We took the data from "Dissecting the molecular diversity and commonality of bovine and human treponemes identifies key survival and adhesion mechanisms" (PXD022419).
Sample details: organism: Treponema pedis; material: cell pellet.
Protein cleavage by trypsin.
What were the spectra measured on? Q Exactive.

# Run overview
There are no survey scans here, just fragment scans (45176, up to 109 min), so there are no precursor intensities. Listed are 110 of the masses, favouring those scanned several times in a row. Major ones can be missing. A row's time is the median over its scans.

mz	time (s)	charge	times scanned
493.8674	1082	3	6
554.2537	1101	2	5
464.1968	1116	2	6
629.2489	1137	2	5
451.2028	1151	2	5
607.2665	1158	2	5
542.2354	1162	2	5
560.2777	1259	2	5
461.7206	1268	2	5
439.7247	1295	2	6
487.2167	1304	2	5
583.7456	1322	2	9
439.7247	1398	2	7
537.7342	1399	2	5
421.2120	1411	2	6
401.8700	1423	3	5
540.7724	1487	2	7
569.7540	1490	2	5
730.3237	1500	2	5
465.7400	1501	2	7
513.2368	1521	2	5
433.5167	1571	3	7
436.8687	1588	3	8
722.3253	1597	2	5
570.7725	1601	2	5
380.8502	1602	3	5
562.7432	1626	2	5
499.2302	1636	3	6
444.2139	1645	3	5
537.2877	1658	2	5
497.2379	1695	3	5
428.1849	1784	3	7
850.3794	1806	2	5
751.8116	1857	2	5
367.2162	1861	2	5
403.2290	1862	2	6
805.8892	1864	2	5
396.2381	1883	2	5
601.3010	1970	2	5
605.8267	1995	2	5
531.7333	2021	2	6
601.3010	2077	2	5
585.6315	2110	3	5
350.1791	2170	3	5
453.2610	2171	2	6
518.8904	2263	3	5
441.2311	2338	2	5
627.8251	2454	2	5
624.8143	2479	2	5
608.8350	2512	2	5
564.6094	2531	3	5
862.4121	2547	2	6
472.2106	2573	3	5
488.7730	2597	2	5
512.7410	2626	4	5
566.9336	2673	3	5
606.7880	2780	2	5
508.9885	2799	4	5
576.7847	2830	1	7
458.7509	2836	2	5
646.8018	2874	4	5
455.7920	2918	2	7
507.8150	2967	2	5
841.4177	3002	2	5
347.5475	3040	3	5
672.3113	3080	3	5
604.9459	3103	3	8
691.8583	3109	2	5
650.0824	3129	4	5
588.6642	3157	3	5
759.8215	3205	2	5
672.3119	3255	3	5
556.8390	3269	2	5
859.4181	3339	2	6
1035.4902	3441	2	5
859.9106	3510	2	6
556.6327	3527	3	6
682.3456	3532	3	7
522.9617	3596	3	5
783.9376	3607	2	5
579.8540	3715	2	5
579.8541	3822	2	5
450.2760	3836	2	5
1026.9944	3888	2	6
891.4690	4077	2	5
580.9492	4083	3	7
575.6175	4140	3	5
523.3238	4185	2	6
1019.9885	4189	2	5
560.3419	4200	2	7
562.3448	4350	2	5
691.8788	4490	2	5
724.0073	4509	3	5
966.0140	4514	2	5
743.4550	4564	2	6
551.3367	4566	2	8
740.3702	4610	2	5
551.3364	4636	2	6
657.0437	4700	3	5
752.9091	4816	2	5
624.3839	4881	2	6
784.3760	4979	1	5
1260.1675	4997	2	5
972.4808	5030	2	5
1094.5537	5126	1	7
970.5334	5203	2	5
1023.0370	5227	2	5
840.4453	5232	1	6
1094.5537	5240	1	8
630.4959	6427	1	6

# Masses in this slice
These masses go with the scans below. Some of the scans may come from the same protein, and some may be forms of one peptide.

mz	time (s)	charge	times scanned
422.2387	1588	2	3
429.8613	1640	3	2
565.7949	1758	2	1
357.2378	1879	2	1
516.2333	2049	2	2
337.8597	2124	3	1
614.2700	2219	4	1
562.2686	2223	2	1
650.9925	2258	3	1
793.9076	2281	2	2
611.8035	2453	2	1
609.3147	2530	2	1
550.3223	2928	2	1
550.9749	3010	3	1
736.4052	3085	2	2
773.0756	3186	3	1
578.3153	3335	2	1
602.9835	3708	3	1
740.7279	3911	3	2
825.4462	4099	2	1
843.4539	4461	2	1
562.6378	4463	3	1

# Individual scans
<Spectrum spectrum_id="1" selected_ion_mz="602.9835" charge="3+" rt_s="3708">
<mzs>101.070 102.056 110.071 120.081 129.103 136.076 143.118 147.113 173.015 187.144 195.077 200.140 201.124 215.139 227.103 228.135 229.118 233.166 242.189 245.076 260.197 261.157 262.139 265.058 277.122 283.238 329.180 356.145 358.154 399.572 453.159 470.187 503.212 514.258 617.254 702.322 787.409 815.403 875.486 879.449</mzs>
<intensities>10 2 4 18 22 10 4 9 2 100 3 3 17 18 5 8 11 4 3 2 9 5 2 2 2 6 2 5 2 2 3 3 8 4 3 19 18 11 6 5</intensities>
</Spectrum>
Assigned peaks:
102.056  immonium E
120.081  immonium F
129.103  y(1)-H2O
147.113  y(1)
262.139  y(2)
514.258  b(4)
702.322  b(6)
787.409  a(7)
815.403  b(7)
879.449  y(7)
Candidates, best first:
  RVEEMGIIFIDEIDK, probable
Source protein: ATP-dependent protease ATPase subunit HslU (hslU, S5ZW75, Treponema pedis)

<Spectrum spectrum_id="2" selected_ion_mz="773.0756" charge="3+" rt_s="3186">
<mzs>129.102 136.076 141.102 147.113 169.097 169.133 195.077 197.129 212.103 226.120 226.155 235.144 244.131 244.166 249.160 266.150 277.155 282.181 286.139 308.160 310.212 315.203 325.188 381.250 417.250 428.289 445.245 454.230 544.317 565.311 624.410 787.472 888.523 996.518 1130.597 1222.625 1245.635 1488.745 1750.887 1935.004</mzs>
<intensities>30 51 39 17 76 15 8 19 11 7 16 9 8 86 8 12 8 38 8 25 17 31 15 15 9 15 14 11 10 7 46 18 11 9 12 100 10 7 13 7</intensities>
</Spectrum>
Assigned peaks:
129.102  y(1)-H2O
136.076  immonium Y
147.113  y(1)
226.155  y(2)-H2O
244.166  y(2)
282.181  internal-LPA
286.139  b(3)
310.212  internal-PVL
315.203  y(3)
381.250  internal-PVLA
428.289  y(4)
445.245  internal-PALY
454.230  b(5)
544.317  internal-PALYV
624.410  y(6)
787.472  y(7)
888.523  y(8)
1130.597  y(21)^2
1245.635  y(12)
1750.887  y(16)
1935.004  y(18)
Candidates, best first:
  GDLPALYVDKDGNATYPVLAPK, secure
Source protein: Superoxide dismutase [Cu-Zn] (sodC, S5ZKF1, Treponema pedis)

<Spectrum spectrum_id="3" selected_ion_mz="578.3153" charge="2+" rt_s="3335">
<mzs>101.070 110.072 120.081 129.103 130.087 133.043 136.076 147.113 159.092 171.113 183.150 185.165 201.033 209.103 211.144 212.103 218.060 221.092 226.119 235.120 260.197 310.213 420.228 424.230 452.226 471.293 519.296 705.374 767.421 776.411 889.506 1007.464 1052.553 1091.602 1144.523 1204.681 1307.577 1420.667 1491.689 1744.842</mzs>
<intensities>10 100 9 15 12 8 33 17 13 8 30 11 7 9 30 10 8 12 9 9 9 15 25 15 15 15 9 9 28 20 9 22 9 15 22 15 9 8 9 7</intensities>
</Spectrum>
Assigned peaks:
120.081  immonium F
129.103  y(1)-H2O
130.087  y(1)-NH3
136.076  immonium Y
147.113  y(1)
221.092  b(2)
260.197  y(2)
471.293  y(4)
Candidates, best first:
  YGVAFFPNLK, probable
Source protein: Superoxide dismutase [Cu-Zn] (sodC, S5ZKF1, Treponema pedis)
Probably co-isolated: GC(cam)PLVIGGPLPHIMAAK/3 at m/z 577.65, with b(2) 218.060, y(4) 420.228, y(7) 767.421, y(11) 1091.602, y(12) 1204.681

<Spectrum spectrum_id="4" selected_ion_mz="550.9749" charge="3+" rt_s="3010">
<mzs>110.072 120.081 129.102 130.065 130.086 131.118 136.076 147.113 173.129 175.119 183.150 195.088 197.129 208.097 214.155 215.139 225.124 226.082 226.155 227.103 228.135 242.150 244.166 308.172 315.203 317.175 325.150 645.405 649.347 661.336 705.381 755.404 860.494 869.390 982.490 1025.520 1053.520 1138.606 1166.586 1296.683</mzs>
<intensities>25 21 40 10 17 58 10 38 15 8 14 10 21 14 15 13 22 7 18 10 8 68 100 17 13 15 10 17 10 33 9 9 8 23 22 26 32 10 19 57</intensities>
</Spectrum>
Assigned peaks:
129.102  y(1)-H2O
130.086  y(1)-NH3
147.113  y(1)
214.155  a(2)
225.124  b(2)-NH3
226.155  y(2)-H2O
242.150  b(2)
244.166  y(2)
315.203  y(3)
705.381  y(12)^2
1296.683  y(11)
Candidates, best first:
  LQLPEEIRDEIAPK, probable
Source protein: ATP-dependent protease ATPase subunit HslU (hslU, S5ZW75, Treponema pedis)

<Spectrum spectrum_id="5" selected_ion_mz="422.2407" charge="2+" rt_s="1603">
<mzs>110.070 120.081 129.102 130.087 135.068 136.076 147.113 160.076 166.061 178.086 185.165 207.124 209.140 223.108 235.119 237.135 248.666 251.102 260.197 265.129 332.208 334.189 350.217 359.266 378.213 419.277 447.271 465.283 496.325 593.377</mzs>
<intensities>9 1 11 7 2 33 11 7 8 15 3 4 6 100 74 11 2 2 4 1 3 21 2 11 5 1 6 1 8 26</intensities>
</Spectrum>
Assigned peaks:
110.070  immonium H
129.102  y(1)-H2O
130.087  y(1)-NH3
136.076  immonium Y
147.113  y(1)
207.124  internal-PH-CO
209.140  internal-HV-CO
223.108  a(2)
235.119  internal-PH
237.135  internal-HV
248.666  y(4)^2
251.102  b(2)
260.197  y(2)
334.189  internal-PHV
350.217  internal-HVL
359.266  y(3)
447.271  internal-PHVL
496.325  y(4)
593.377  y(5)
Candidates, best first:
  SYPHVLK, secure
Source protein: Flagellar filament outer layer protein FlaA (HMPREF9195_00015, A0AA87NS52, Treponema medium)

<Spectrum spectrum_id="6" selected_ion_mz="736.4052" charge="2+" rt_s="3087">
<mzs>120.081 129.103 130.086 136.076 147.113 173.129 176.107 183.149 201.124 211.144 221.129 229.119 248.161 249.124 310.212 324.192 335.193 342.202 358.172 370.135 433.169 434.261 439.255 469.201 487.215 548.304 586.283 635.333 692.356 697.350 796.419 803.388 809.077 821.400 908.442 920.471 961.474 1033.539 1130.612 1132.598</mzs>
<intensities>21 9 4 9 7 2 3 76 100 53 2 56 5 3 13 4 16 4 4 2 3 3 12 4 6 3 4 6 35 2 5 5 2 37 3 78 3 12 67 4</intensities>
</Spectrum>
Assigned peaks:
129.103  y(1)-H2O
130.086  y(1)-NH3
147.113  y(1)
183.149  internal-LP-CO
201.124  a(2)
211.144  internal-LP
229.119  b(2)
248.161  y(2)
310.212  internal-PIV
324.192  b(3)-H2O
335.193  y(3)
342.202  b(3)
358.172  internal-GSNV
434.261  y(4)
439.255  b(4)
548.304  y(5)
635.333  y(6)
692.356  y(7)
803.388  y(8)-H2O
821.400  y(8)
920.471  y(9)
1130.612  y(11)
Candidates, best first:
  DILPIVEGSNVSTK, secure
Source protein: ATP-dependent protease ATPase subunit HslU (hslU, S5ZW75, Treponema pedis)

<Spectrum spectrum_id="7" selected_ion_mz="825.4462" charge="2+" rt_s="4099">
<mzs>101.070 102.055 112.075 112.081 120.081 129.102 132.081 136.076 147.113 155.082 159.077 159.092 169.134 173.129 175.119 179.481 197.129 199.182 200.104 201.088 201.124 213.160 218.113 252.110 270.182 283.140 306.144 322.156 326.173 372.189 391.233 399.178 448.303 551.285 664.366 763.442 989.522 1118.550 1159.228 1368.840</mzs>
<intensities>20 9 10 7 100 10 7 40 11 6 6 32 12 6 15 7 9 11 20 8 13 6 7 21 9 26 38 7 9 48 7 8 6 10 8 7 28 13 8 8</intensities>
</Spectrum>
Assigned peaks:
102.055  immonium E
120.081  immonium F
129.102  y(1)-H2O
147.113  y(1)
159.077  b(2)
306.144  b(3)
326.173  internal-PEV
551.285  y(5)
664.366  y(6)
763.442  y(7)
989.522  y(9)
Candidates, best first:
  TGFLLEPEVIFAGEK, secure
Source protein: UDP-N-acetylenolpyruvoylglucosamine reductase (murB, S5ZRD4, Treponema pedis)

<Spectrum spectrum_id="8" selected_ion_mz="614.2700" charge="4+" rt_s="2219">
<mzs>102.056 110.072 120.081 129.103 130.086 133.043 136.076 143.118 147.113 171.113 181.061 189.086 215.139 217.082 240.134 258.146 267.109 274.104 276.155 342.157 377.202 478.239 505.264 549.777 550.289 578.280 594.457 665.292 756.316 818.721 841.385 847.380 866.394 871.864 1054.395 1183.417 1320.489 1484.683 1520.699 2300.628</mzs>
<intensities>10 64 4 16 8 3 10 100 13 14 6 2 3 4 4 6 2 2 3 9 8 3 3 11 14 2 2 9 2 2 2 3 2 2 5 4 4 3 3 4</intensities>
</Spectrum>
Assigned peaks:
102.056  immonium E
110.072  immonium H
120.081  immonium F
129.103  y(1)-H2O
130.086  y(1)-NH3
133.043  immonium C(cam)
143.118  a(2)
147.113  y(1)
171.113  b(2)
189.086  internal-ES-CO
217.082  internal-ES
258.146  y(2)-H2O
267.109  internal-HE
274.104  internal-ESG
276.155  y(2)
342.157  internal-HGF
377.202  y(3)
505.264  y(5)
665.292  y(6)
871.864  y(15)-H2O^2
1054.395  y(9)
1183.417  y(10)
1320.489  y(11)
Candidates, best first:
  GLESGLHGFHVHENC(cam)DC(cam)GATEK, probable
Source protein: Superoxide dismutase [Cu-Zn] (sodC, S5ZKF1, Treponema pedis)

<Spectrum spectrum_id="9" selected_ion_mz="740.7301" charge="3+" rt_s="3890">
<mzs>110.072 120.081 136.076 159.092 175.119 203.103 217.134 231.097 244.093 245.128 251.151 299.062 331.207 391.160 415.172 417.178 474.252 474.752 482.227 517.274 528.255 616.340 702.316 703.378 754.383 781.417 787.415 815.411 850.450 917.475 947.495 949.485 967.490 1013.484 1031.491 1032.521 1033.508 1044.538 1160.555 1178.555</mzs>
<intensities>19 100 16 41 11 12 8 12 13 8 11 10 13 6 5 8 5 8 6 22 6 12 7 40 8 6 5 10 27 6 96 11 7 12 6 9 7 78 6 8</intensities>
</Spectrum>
Assigned peaks:
120.081  immonium F
175.119  y(1)
245.128  y(2)-NH3
702.316  b(6)
703.378  y(12)^2
815.411  b(7)
1032.521  y(9)
Candidates, best first:
  RVEEMGIIFIDEIDKVASR, uncertain
Source protein: ATP-dependent protease ATPase subunit HslU (hslU, S5ZW75, Treponema pedis), if the peptide is right
Probably co-isolated: ENFILHYNFPPFSVGEVGR/3 at m/z 741.37, with y(3) 331.207, b(6) 754.383, y(10) 1044.538, b(9) 1178.555

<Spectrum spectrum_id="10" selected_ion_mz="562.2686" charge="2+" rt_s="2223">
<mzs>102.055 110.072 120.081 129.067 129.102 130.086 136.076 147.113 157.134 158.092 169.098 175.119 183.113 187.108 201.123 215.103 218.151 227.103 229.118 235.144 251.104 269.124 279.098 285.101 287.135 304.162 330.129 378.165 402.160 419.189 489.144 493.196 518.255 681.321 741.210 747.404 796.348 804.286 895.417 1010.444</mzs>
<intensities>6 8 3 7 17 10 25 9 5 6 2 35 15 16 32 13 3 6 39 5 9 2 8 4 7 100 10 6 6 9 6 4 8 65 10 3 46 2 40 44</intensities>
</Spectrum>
Assigned peaks:
102.055  immonium E
136.076  immonium Y
158.092  y(1)-NH3
175.119  y(1)
187.108  internal-DV-CO
201.123  a(2)
215.103  internal-DV
229.118  b(2)
251.104  internal-DY-CO
279.098  internal-DY
287.135  y(2)-NH3
304.162  y(2)
330.129  internal-DVD
378.165  internal-VDY
402.160  y(3)-NH3
419.189  y(3)
493.196  internal-DVDY
518.255  y(4)
681.321  y(5)
796.348  y(6)
895.417  y(7)
1010.444  y(8)
Candidates, best first:
  IDVDYVDER, secure
Source protein: ATP-dependent protease ATPase subunit HslU (hslU, S5ZW75, Treponema pedis)

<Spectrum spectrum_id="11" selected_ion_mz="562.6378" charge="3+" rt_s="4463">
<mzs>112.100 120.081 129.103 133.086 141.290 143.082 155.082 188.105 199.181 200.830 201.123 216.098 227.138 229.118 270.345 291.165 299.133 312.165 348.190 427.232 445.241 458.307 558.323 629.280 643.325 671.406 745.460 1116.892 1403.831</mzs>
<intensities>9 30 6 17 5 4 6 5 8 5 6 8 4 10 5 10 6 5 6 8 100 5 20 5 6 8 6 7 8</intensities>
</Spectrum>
Assigned peaks:
129.103  y(1)-H2O
155.082  internal-PG
188.105  a(2)
201.123  internal-SL
216.098  b(2)
229.118  internal-LD
291.165  y(3)
299.133  internal-PGSG
348.190  y(4)
427.232  y(5)-H2O
445.241  y(5)
558.323  y(6)
671.406  y(7)
Candidates, best first:
  NTEESLLDLLLPGSGK, probable
Source protein: ATP-dependent protease ATPase subunit HslU (hslU, S5ZW75, Treponema pedis)

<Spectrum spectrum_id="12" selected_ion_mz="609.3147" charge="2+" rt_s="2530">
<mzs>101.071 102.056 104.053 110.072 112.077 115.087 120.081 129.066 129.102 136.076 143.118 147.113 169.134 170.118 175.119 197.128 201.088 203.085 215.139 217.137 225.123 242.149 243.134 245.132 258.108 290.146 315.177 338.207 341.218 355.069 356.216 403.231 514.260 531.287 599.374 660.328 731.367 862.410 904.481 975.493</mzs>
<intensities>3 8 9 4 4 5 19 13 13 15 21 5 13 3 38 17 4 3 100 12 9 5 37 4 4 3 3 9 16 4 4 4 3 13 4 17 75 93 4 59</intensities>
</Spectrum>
Assigned peaks:
101.071  immonium Q
102.056  a(1)
104.053  immonium M
175.119  y(1)
201.088  internal-AE
203.085  internal-MA
215.139  a(2)
217.137  internal-IM-CO
225.123  b(2)-H2O
242.149  internal-QL
243.134  b(2)
245.132  internal-IM
258.108  internal-EQ
290.146  y(2)
338.207  b(3)-H2O
356.216  b(3)
403.231  y(3)
514.260  y(4)-NH3
531.287  y(4)
660.328  y(5)
731.367  y(6)
862.410  y(7)
975.493  y(8)
Candidates, best first:
  EIIMAEQLDR, secure
Source protein: ATP-dependent protease ATPase subunit HslU (hslU, S5ZW75, Treponema pedis)

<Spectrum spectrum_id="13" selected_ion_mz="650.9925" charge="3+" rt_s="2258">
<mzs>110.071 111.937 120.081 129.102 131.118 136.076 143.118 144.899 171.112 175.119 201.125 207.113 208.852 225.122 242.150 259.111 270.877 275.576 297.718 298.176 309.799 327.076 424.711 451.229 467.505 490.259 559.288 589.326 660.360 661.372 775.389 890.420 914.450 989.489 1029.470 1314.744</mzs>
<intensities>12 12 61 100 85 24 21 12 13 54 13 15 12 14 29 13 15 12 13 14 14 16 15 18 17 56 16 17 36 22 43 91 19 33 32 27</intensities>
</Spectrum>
Assigned peaks: no ion series assigned
Candidates, best first: no peptide assigned

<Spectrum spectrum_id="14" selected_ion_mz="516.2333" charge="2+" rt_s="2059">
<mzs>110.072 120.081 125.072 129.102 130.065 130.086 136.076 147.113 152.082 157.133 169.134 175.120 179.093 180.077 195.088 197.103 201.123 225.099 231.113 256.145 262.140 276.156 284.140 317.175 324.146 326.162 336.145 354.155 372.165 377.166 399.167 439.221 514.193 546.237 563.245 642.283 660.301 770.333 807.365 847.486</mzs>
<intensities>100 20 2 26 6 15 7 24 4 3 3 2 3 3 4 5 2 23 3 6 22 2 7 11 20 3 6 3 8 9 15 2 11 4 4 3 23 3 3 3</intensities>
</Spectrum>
Assigned peaks:
110.072  immonium H
120.081  immonium F
129.102  y(1)-H2O
130.086  y(1)-NH3
147.113  y(1)
197.103  a(2)
225.099  b(2)
256.145  internal-PW-CO
262.140  y(2)
284.140  internal-PW
354.155  b(3)-H2O
372.165  b(3)
377.166  y(3)
399.167  internal-PWD
514.193  internal-PWDD
546.237  internal-FPWD
563.245  y(4)
642.283  y(5)-H2O
660.301  y(5)
770.333  b(6)
807.365  y(6)
Candidates, best first:
  HSFPWDDK, secure
Source protein: Superoxide dismutase [Cu-Zn] (sodC, S5ZKF1, Treponema pedis)

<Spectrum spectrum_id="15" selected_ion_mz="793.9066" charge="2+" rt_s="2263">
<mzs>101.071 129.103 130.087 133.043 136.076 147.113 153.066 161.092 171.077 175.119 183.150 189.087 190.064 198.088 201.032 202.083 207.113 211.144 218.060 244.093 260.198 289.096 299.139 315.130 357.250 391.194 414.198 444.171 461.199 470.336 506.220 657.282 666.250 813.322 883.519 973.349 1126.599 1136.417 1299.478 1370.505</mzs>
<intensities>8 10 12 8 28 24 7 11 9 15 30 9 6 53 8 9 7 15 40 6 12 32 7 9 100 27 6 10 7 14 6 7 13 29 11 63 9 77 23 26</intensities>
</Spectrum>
Assigned peaks:
129.103  y(1)-H2O
130.087  y(1)-NH3
147.113  y(1)
161.092  a(2)
171.077  b(2)-H2O
189.087  b(2)
260.198  y(2)
315.130  internal-ANE
357.250  y(3)
414.198  internal-AENV
444.171  b(5)-NH3
461.199  b(5)
470.336  y(4)
883.519  y(8)
1126.599  y(10)
Candidates, best first:
  TSSNANEAENVIPIK, secure
Source protein: ATP-dependent protease ATPase subunit HslU (hslU, S5ZW75, Treponema pedis)
Probably co-isolated: GC(cam)AYYC(cam)FC(cam)DSER/2 at m/z 794.29, with y(1) 175.119, b(2) 218.060, b(3) 289.096, y(3) 391.194, y(4) 506.220, y(5) 666.250, y(6) 813.322, y(7) 973.349, y(8) 1136.417, y(9) 1299.478

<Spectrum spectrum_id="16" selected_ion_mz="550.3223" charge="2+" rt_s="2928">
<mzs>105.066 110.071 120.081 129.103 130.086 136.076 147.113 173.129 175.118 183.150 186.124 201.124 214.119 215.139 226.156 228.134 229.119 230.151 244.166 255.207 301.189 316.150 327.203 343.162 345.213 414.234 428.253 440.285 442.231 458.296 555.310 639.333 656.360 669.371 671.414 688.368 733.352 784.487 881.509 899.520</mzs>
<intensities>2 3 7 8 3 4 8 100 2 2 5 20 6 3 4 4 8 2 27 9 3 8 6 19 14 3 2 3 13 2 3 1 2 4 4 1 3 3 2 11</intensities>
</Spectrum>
Assigned peaks:
129.103  y(1)-H2O
130.086  y(1)-NH3
147.113  y(1)
173.129  a(2)
186.124  internal-NV-CO
201.124  b(2)
214.119  internal-NV
215.139  internal-LT
226.156  y(2)-H2O
228.134  internal-LN
229.119  internal-ID
244.166  y(2)
316.150  b(3)
327.203  y(3)-H2O
343.162  internal-DLN
345.213  y(3)
428.253  internal-NVLT
440.285  y(4)-H2O
442.231  internal-DLNV
458.296  y(4)
671.414  y(6)
784.487  y(7)
881.509  y(8)-H2O
899.520  y(8)
Candidates, best first:
  SIDLNVLTPK, secure
Source protein: ATP-dependent protease ATPase subunit HslU (hslU, S5ZW75, Treponema pedis)

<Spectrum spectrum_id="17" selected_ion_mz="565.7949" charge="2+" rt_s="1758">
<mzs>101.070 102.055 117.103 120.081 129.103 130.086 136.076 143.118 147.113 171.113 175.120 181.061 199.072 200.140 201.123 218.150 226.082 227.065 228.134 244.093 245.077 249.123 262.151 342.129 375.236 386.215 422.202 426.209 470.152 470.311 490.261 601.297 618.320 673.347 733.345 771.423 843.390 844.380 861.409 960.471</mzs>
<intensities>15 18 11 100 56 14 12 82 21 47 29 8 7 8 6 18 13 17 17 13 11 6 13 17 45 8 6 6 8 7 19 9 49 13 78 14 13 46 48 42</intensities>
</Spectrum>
Assigned peaks:
101.070  immonium Q
143.118  a(2)
171.113  b(2)
175.120  y(1)
200.140  internal-VQ-CO
201.123  internal-LS
228.134  internal-VQ
244.093  internal-QD
262.151  y(2)
375.236  y(3)
422.202  y(7)-H2O^2
490.261  y(4)
601.297  y(5)-NH3
618.320  y(5)
733.345  y(6)
843.390  y(7)-H2O
844.380  y(7)-NH3
861.409  y(7)
960.471  y(8)
Candidates, best first:
  GIVQDQDLSR, secure
Source protein: ATP-dependent protease ATPase subunit HslU (hslU, S5ZW75, Treponema pedis)

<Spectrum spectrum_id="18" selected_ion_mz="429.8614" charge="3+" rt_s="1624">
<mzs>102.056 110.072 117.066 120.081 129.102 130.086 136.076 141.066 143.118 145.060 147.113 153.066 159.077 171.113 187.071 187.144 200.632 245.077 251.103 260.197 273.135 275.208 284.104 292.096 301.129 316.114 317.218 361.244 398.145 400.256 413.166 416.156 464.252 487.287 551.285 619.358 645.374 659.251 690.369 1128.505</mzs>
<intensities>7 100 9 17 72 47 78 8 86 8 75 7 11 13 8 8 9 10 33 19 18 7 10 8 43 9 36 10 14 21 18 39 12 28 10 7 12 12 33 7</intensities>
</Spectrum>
Assigned peaks:
110.072  immonium H
129.102  y(1)-H2O
130.086  y(1)-NH3
136.076  immonium Y
141.066  internal-GT-H2O
143.118  internal-GL-CO
147.113  y(1)
159.077  internal-GT
171.113  internal-GL
251.103  a(2)
260.197  y(2)
273.135  internal-YH-CO
292.096  internal-SM(ox)G
301.129  internal-YH
317.218  y(3)
398.145  b(3)-H2O
400.256  y(4)-CH4SO
416.156  b(3)
464.252  y(4)
487.287  y(5)-CH4SO
551.285  y(5)
Candidates, best first:
  DYHYGTSM(ox)GLK, secure
Source protein: Flagellar filament outer layer protein FlaA (HMPREF9195_00015, A0AA87NS52, Treponema medium)

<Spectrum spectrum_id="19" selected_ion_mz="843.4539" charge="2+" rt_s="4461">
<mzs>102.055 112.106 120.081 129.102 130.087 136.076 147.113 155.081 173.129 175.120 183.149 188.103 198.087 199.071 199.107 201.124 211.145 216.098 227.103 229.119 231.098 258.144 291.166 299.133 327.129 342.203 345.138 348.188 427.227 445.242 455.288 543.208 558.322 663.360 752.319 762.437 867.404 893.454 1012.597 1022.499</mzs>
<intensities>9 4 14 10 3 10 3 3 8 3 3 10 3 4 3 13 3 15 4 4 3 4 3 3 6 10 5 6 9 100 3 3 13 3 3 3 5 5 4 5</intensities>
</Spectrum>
The same neutral mass as scan 11, at another charge and at about the same time. The peaks in common include scan 11's b(2), y(3), y(4), y(5) and y(6).
Assigned peaks:
102.055  immonium E
129.102  y(1)-H2O
130.087  y(1)-NH3
147.113  y(1)
155.081  internal-PG
173.129  internal-SL-CO
183.149  internal-LP-CO
188.103  a(2)
198.087  b(2)-H2O
199.071  b(2)-NH3
201.124  internal-SL
211.145  internal-LP
216.098  b(2)
229.119  internal-LD
231.098  internal-TE
291.166  y(3)
299.133  internal-PGSG
327.129  b(3)-H2O
342.203  internal-LLD
345.138  b(3)
348.188  y(4)
427.227  y(5)-H2O
445.242  y(5)
455.288  internal-LLDL
543.208  b(5)-H2O
558.322  y(6)
1012.597  y(10)
Candidates, best first:
  NTEESLLDLLLPGSGK, secure
Source protein: ATP-dependent protease ATPase subunit HslU (hslU, S5ZW75, Treponema pedis)

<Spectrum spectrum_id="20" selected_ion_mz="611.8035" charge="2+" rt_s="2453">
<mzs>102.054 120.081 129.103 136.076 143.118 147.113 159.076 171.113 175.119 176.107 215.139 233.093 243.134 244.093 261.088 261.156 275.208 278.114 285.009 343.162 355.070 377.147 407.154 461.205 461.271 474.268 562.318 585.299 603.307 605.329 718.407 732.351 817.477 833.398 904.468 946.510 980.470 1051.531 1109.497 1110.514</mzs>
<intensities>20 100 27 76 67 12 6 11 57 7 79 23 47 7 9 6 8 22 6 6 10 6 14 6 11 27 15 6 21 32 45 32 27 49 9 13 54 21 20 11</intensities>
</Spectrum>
Assigned peaks:
102.054  immonium E
120.081  immonium F
175.119  y(1)
215.139  a(2)
243.134  b(2)
474.268  y(4)
585.299  y(5)-H2O
603.307  y(5)
732.351  y(6)
833.398  y(7)
980.470  y(8)
1109.497  y(9)
Candidates, best first:
  IEFTEEAIDR, secure
Source protein: ATP-dependent protease ATPase subunit HslU (hslU, S5ZW75, Treponema pedis)

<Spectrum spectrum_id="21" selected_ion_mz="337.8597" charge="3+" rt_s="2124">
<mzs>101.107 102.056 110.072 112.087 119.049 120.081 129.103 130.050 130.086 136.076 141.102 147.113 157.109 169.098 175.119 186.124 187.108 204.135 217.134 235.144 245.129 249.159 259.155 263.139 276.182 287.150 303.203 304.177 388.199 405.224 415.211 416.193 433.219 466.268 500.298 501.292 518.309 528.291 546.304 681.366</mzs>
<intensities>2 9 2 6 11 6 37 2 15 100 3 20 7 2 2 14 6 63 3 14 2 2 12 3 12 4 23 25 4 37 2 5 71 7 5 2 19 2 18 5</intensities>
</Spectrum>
Assigned peaks:
101.107  immonium K
102.056  immonium E
112.087  immonium R-NH3
120.081  immonium F
129.103  y(1)-H2O
130.086  y(1)-NH3
136.076  immonium Y
147.113  y(1)
186.124  y(2)-H2O
187.108  y(2)-NH3
204.135  y(2)
235.144  internal-YV-CO
263.139  internal-YV
276.182  a(2)
287.150  b(2)-NH3
303.203  y(3)
304.177  b(2)
405.224  a(3)
415.211  b(3)-H2O
416.193  b(3)-NH3
433.219  b(3)
466.268  y(4)
518.309  a(4)
528.291  b(4)-H2O
546.304  b(4)
Candidates, best first:
  RFELYVGK, secure
Source protein: Flagellar filament outer layer protein FlaA (HMPREF9195_00015, A0AA87NS52, Treponema medium)

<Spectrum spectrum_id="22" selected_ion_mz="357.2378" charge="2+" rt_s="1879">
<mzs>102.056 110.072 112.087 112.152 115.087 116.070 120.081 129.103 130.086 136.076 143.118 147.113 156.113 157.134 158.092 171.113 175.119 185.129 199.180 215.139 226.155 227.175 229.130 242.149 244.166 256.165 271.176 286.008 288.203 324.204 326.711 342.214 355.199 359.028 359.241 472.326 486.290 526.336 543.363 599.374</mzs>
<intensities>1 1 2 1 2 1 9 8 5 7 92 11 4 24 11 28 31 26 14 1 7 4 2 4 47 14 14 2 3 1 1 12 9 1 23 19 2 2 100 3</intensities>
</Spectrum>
Assigned peaks:
112.087  immonium R-NH3
143.118  a(2)
157.134  internal-AI-CO
158.092  y(1)-NH3
171.113  b(2)
175.119  y(1)
185.129  internal-AI
242.149  b(3)
256.165  internal-AIA
271.176  y(2)-NH3
288.203  y(2)
342.214  y(3)-NH3
359.241  y(3)
472.326  y(4)
526.336  y(5)-NH3
543.363  y(5)
Candidates, best first:
  AVAIALR, secure
Source protein: ATP-dependent protease ATPase subunit HslU (hslU, S5ZW75, Treponema pedis)

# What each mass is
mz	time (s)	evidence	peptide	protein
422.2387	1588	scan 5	SYPHVLK	Flagellar filament outer layer protein FlaA (A0AA87NS52)
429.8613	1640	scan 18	DYHYGTSM(ox)GLK	Flagellar filament outer layer protein FlaA (A0AA87NS52)
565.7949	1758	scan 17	GIVQDQDLSR	hslU
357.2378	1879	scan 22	AVAIALR	hslU
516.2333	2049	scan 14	HSFPWDDK	sodC
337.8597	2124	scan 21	RFELYVGK	Flagellar filament outer layer protein FlaA (A0AA87NS52)
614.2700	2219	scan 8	GLESGLHGFHVHENC(cam)DC(cam)GATEK	sodC
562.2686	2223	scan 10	IDVDYVDER	hslU
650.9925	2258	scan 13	unknown	-
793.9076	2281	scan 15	TSSNANEAENVIPIK	hslU
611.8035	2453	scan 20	IEFTEEAIDR	hslU
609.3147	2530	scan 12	EIIMAEQLDR	hslU
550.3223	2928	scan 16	SIDLNVLTPK	hslU
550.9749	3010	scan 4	LQLPEEIRDEIAPK	hslU
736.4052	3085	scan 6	DILPIVEGSNVSTK	hslU
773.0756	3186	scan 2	GDLPALYVDKDGNATYPVLAPK	sodC
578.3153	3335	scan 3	YGVAFFPNLK	sodC
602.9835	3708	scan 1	RVEEMGIIFIDEIDK	hslU
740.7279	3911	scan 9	RVEEMGIIFIDEIDKVASR (uncertain)	hslU, if the peptide is right
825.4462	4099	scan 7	TGFLLEPEVIFAGEK	murB
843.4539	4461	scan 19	NTEESLLDLLLPGSGK	hslU
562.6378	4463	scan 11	NTEESLLDLLLPGSGK	hslU

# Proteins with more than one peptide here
- Scans 1, 4, 6, 10, 11, 12, 15, 16, 17, 19, 20 and 22: 11 peptides of ATP-dependent protease ATPase subunit HslU (hslU, S5ZW75, Treponema pedis). These scans cover residues 2-11, 30-36, 42-55, 130-145, 147-161, 266-275, 289-303, 324-337, 410-419, 464-472 and 475-484 of its 487 residues. Scan 9 may belong here too.
- Scans 2, 3, 8 and 14: 4 peptides of Superoxide dismutase [Cu-Zn] (sodC, S5ZKF1, Treponema pedis). These scans cover residues 22-53, 71-78 and 82-103 of its 144 residues.
- Scans 5, 18 and 21: 3 peptides of Flagellar filament outer layer protein FlaA (HMPREF9195_00015, A0AA87NS52, Treponema medium). These scans cover residues 141-147, 157-164 and 191-201 of its 246 residues.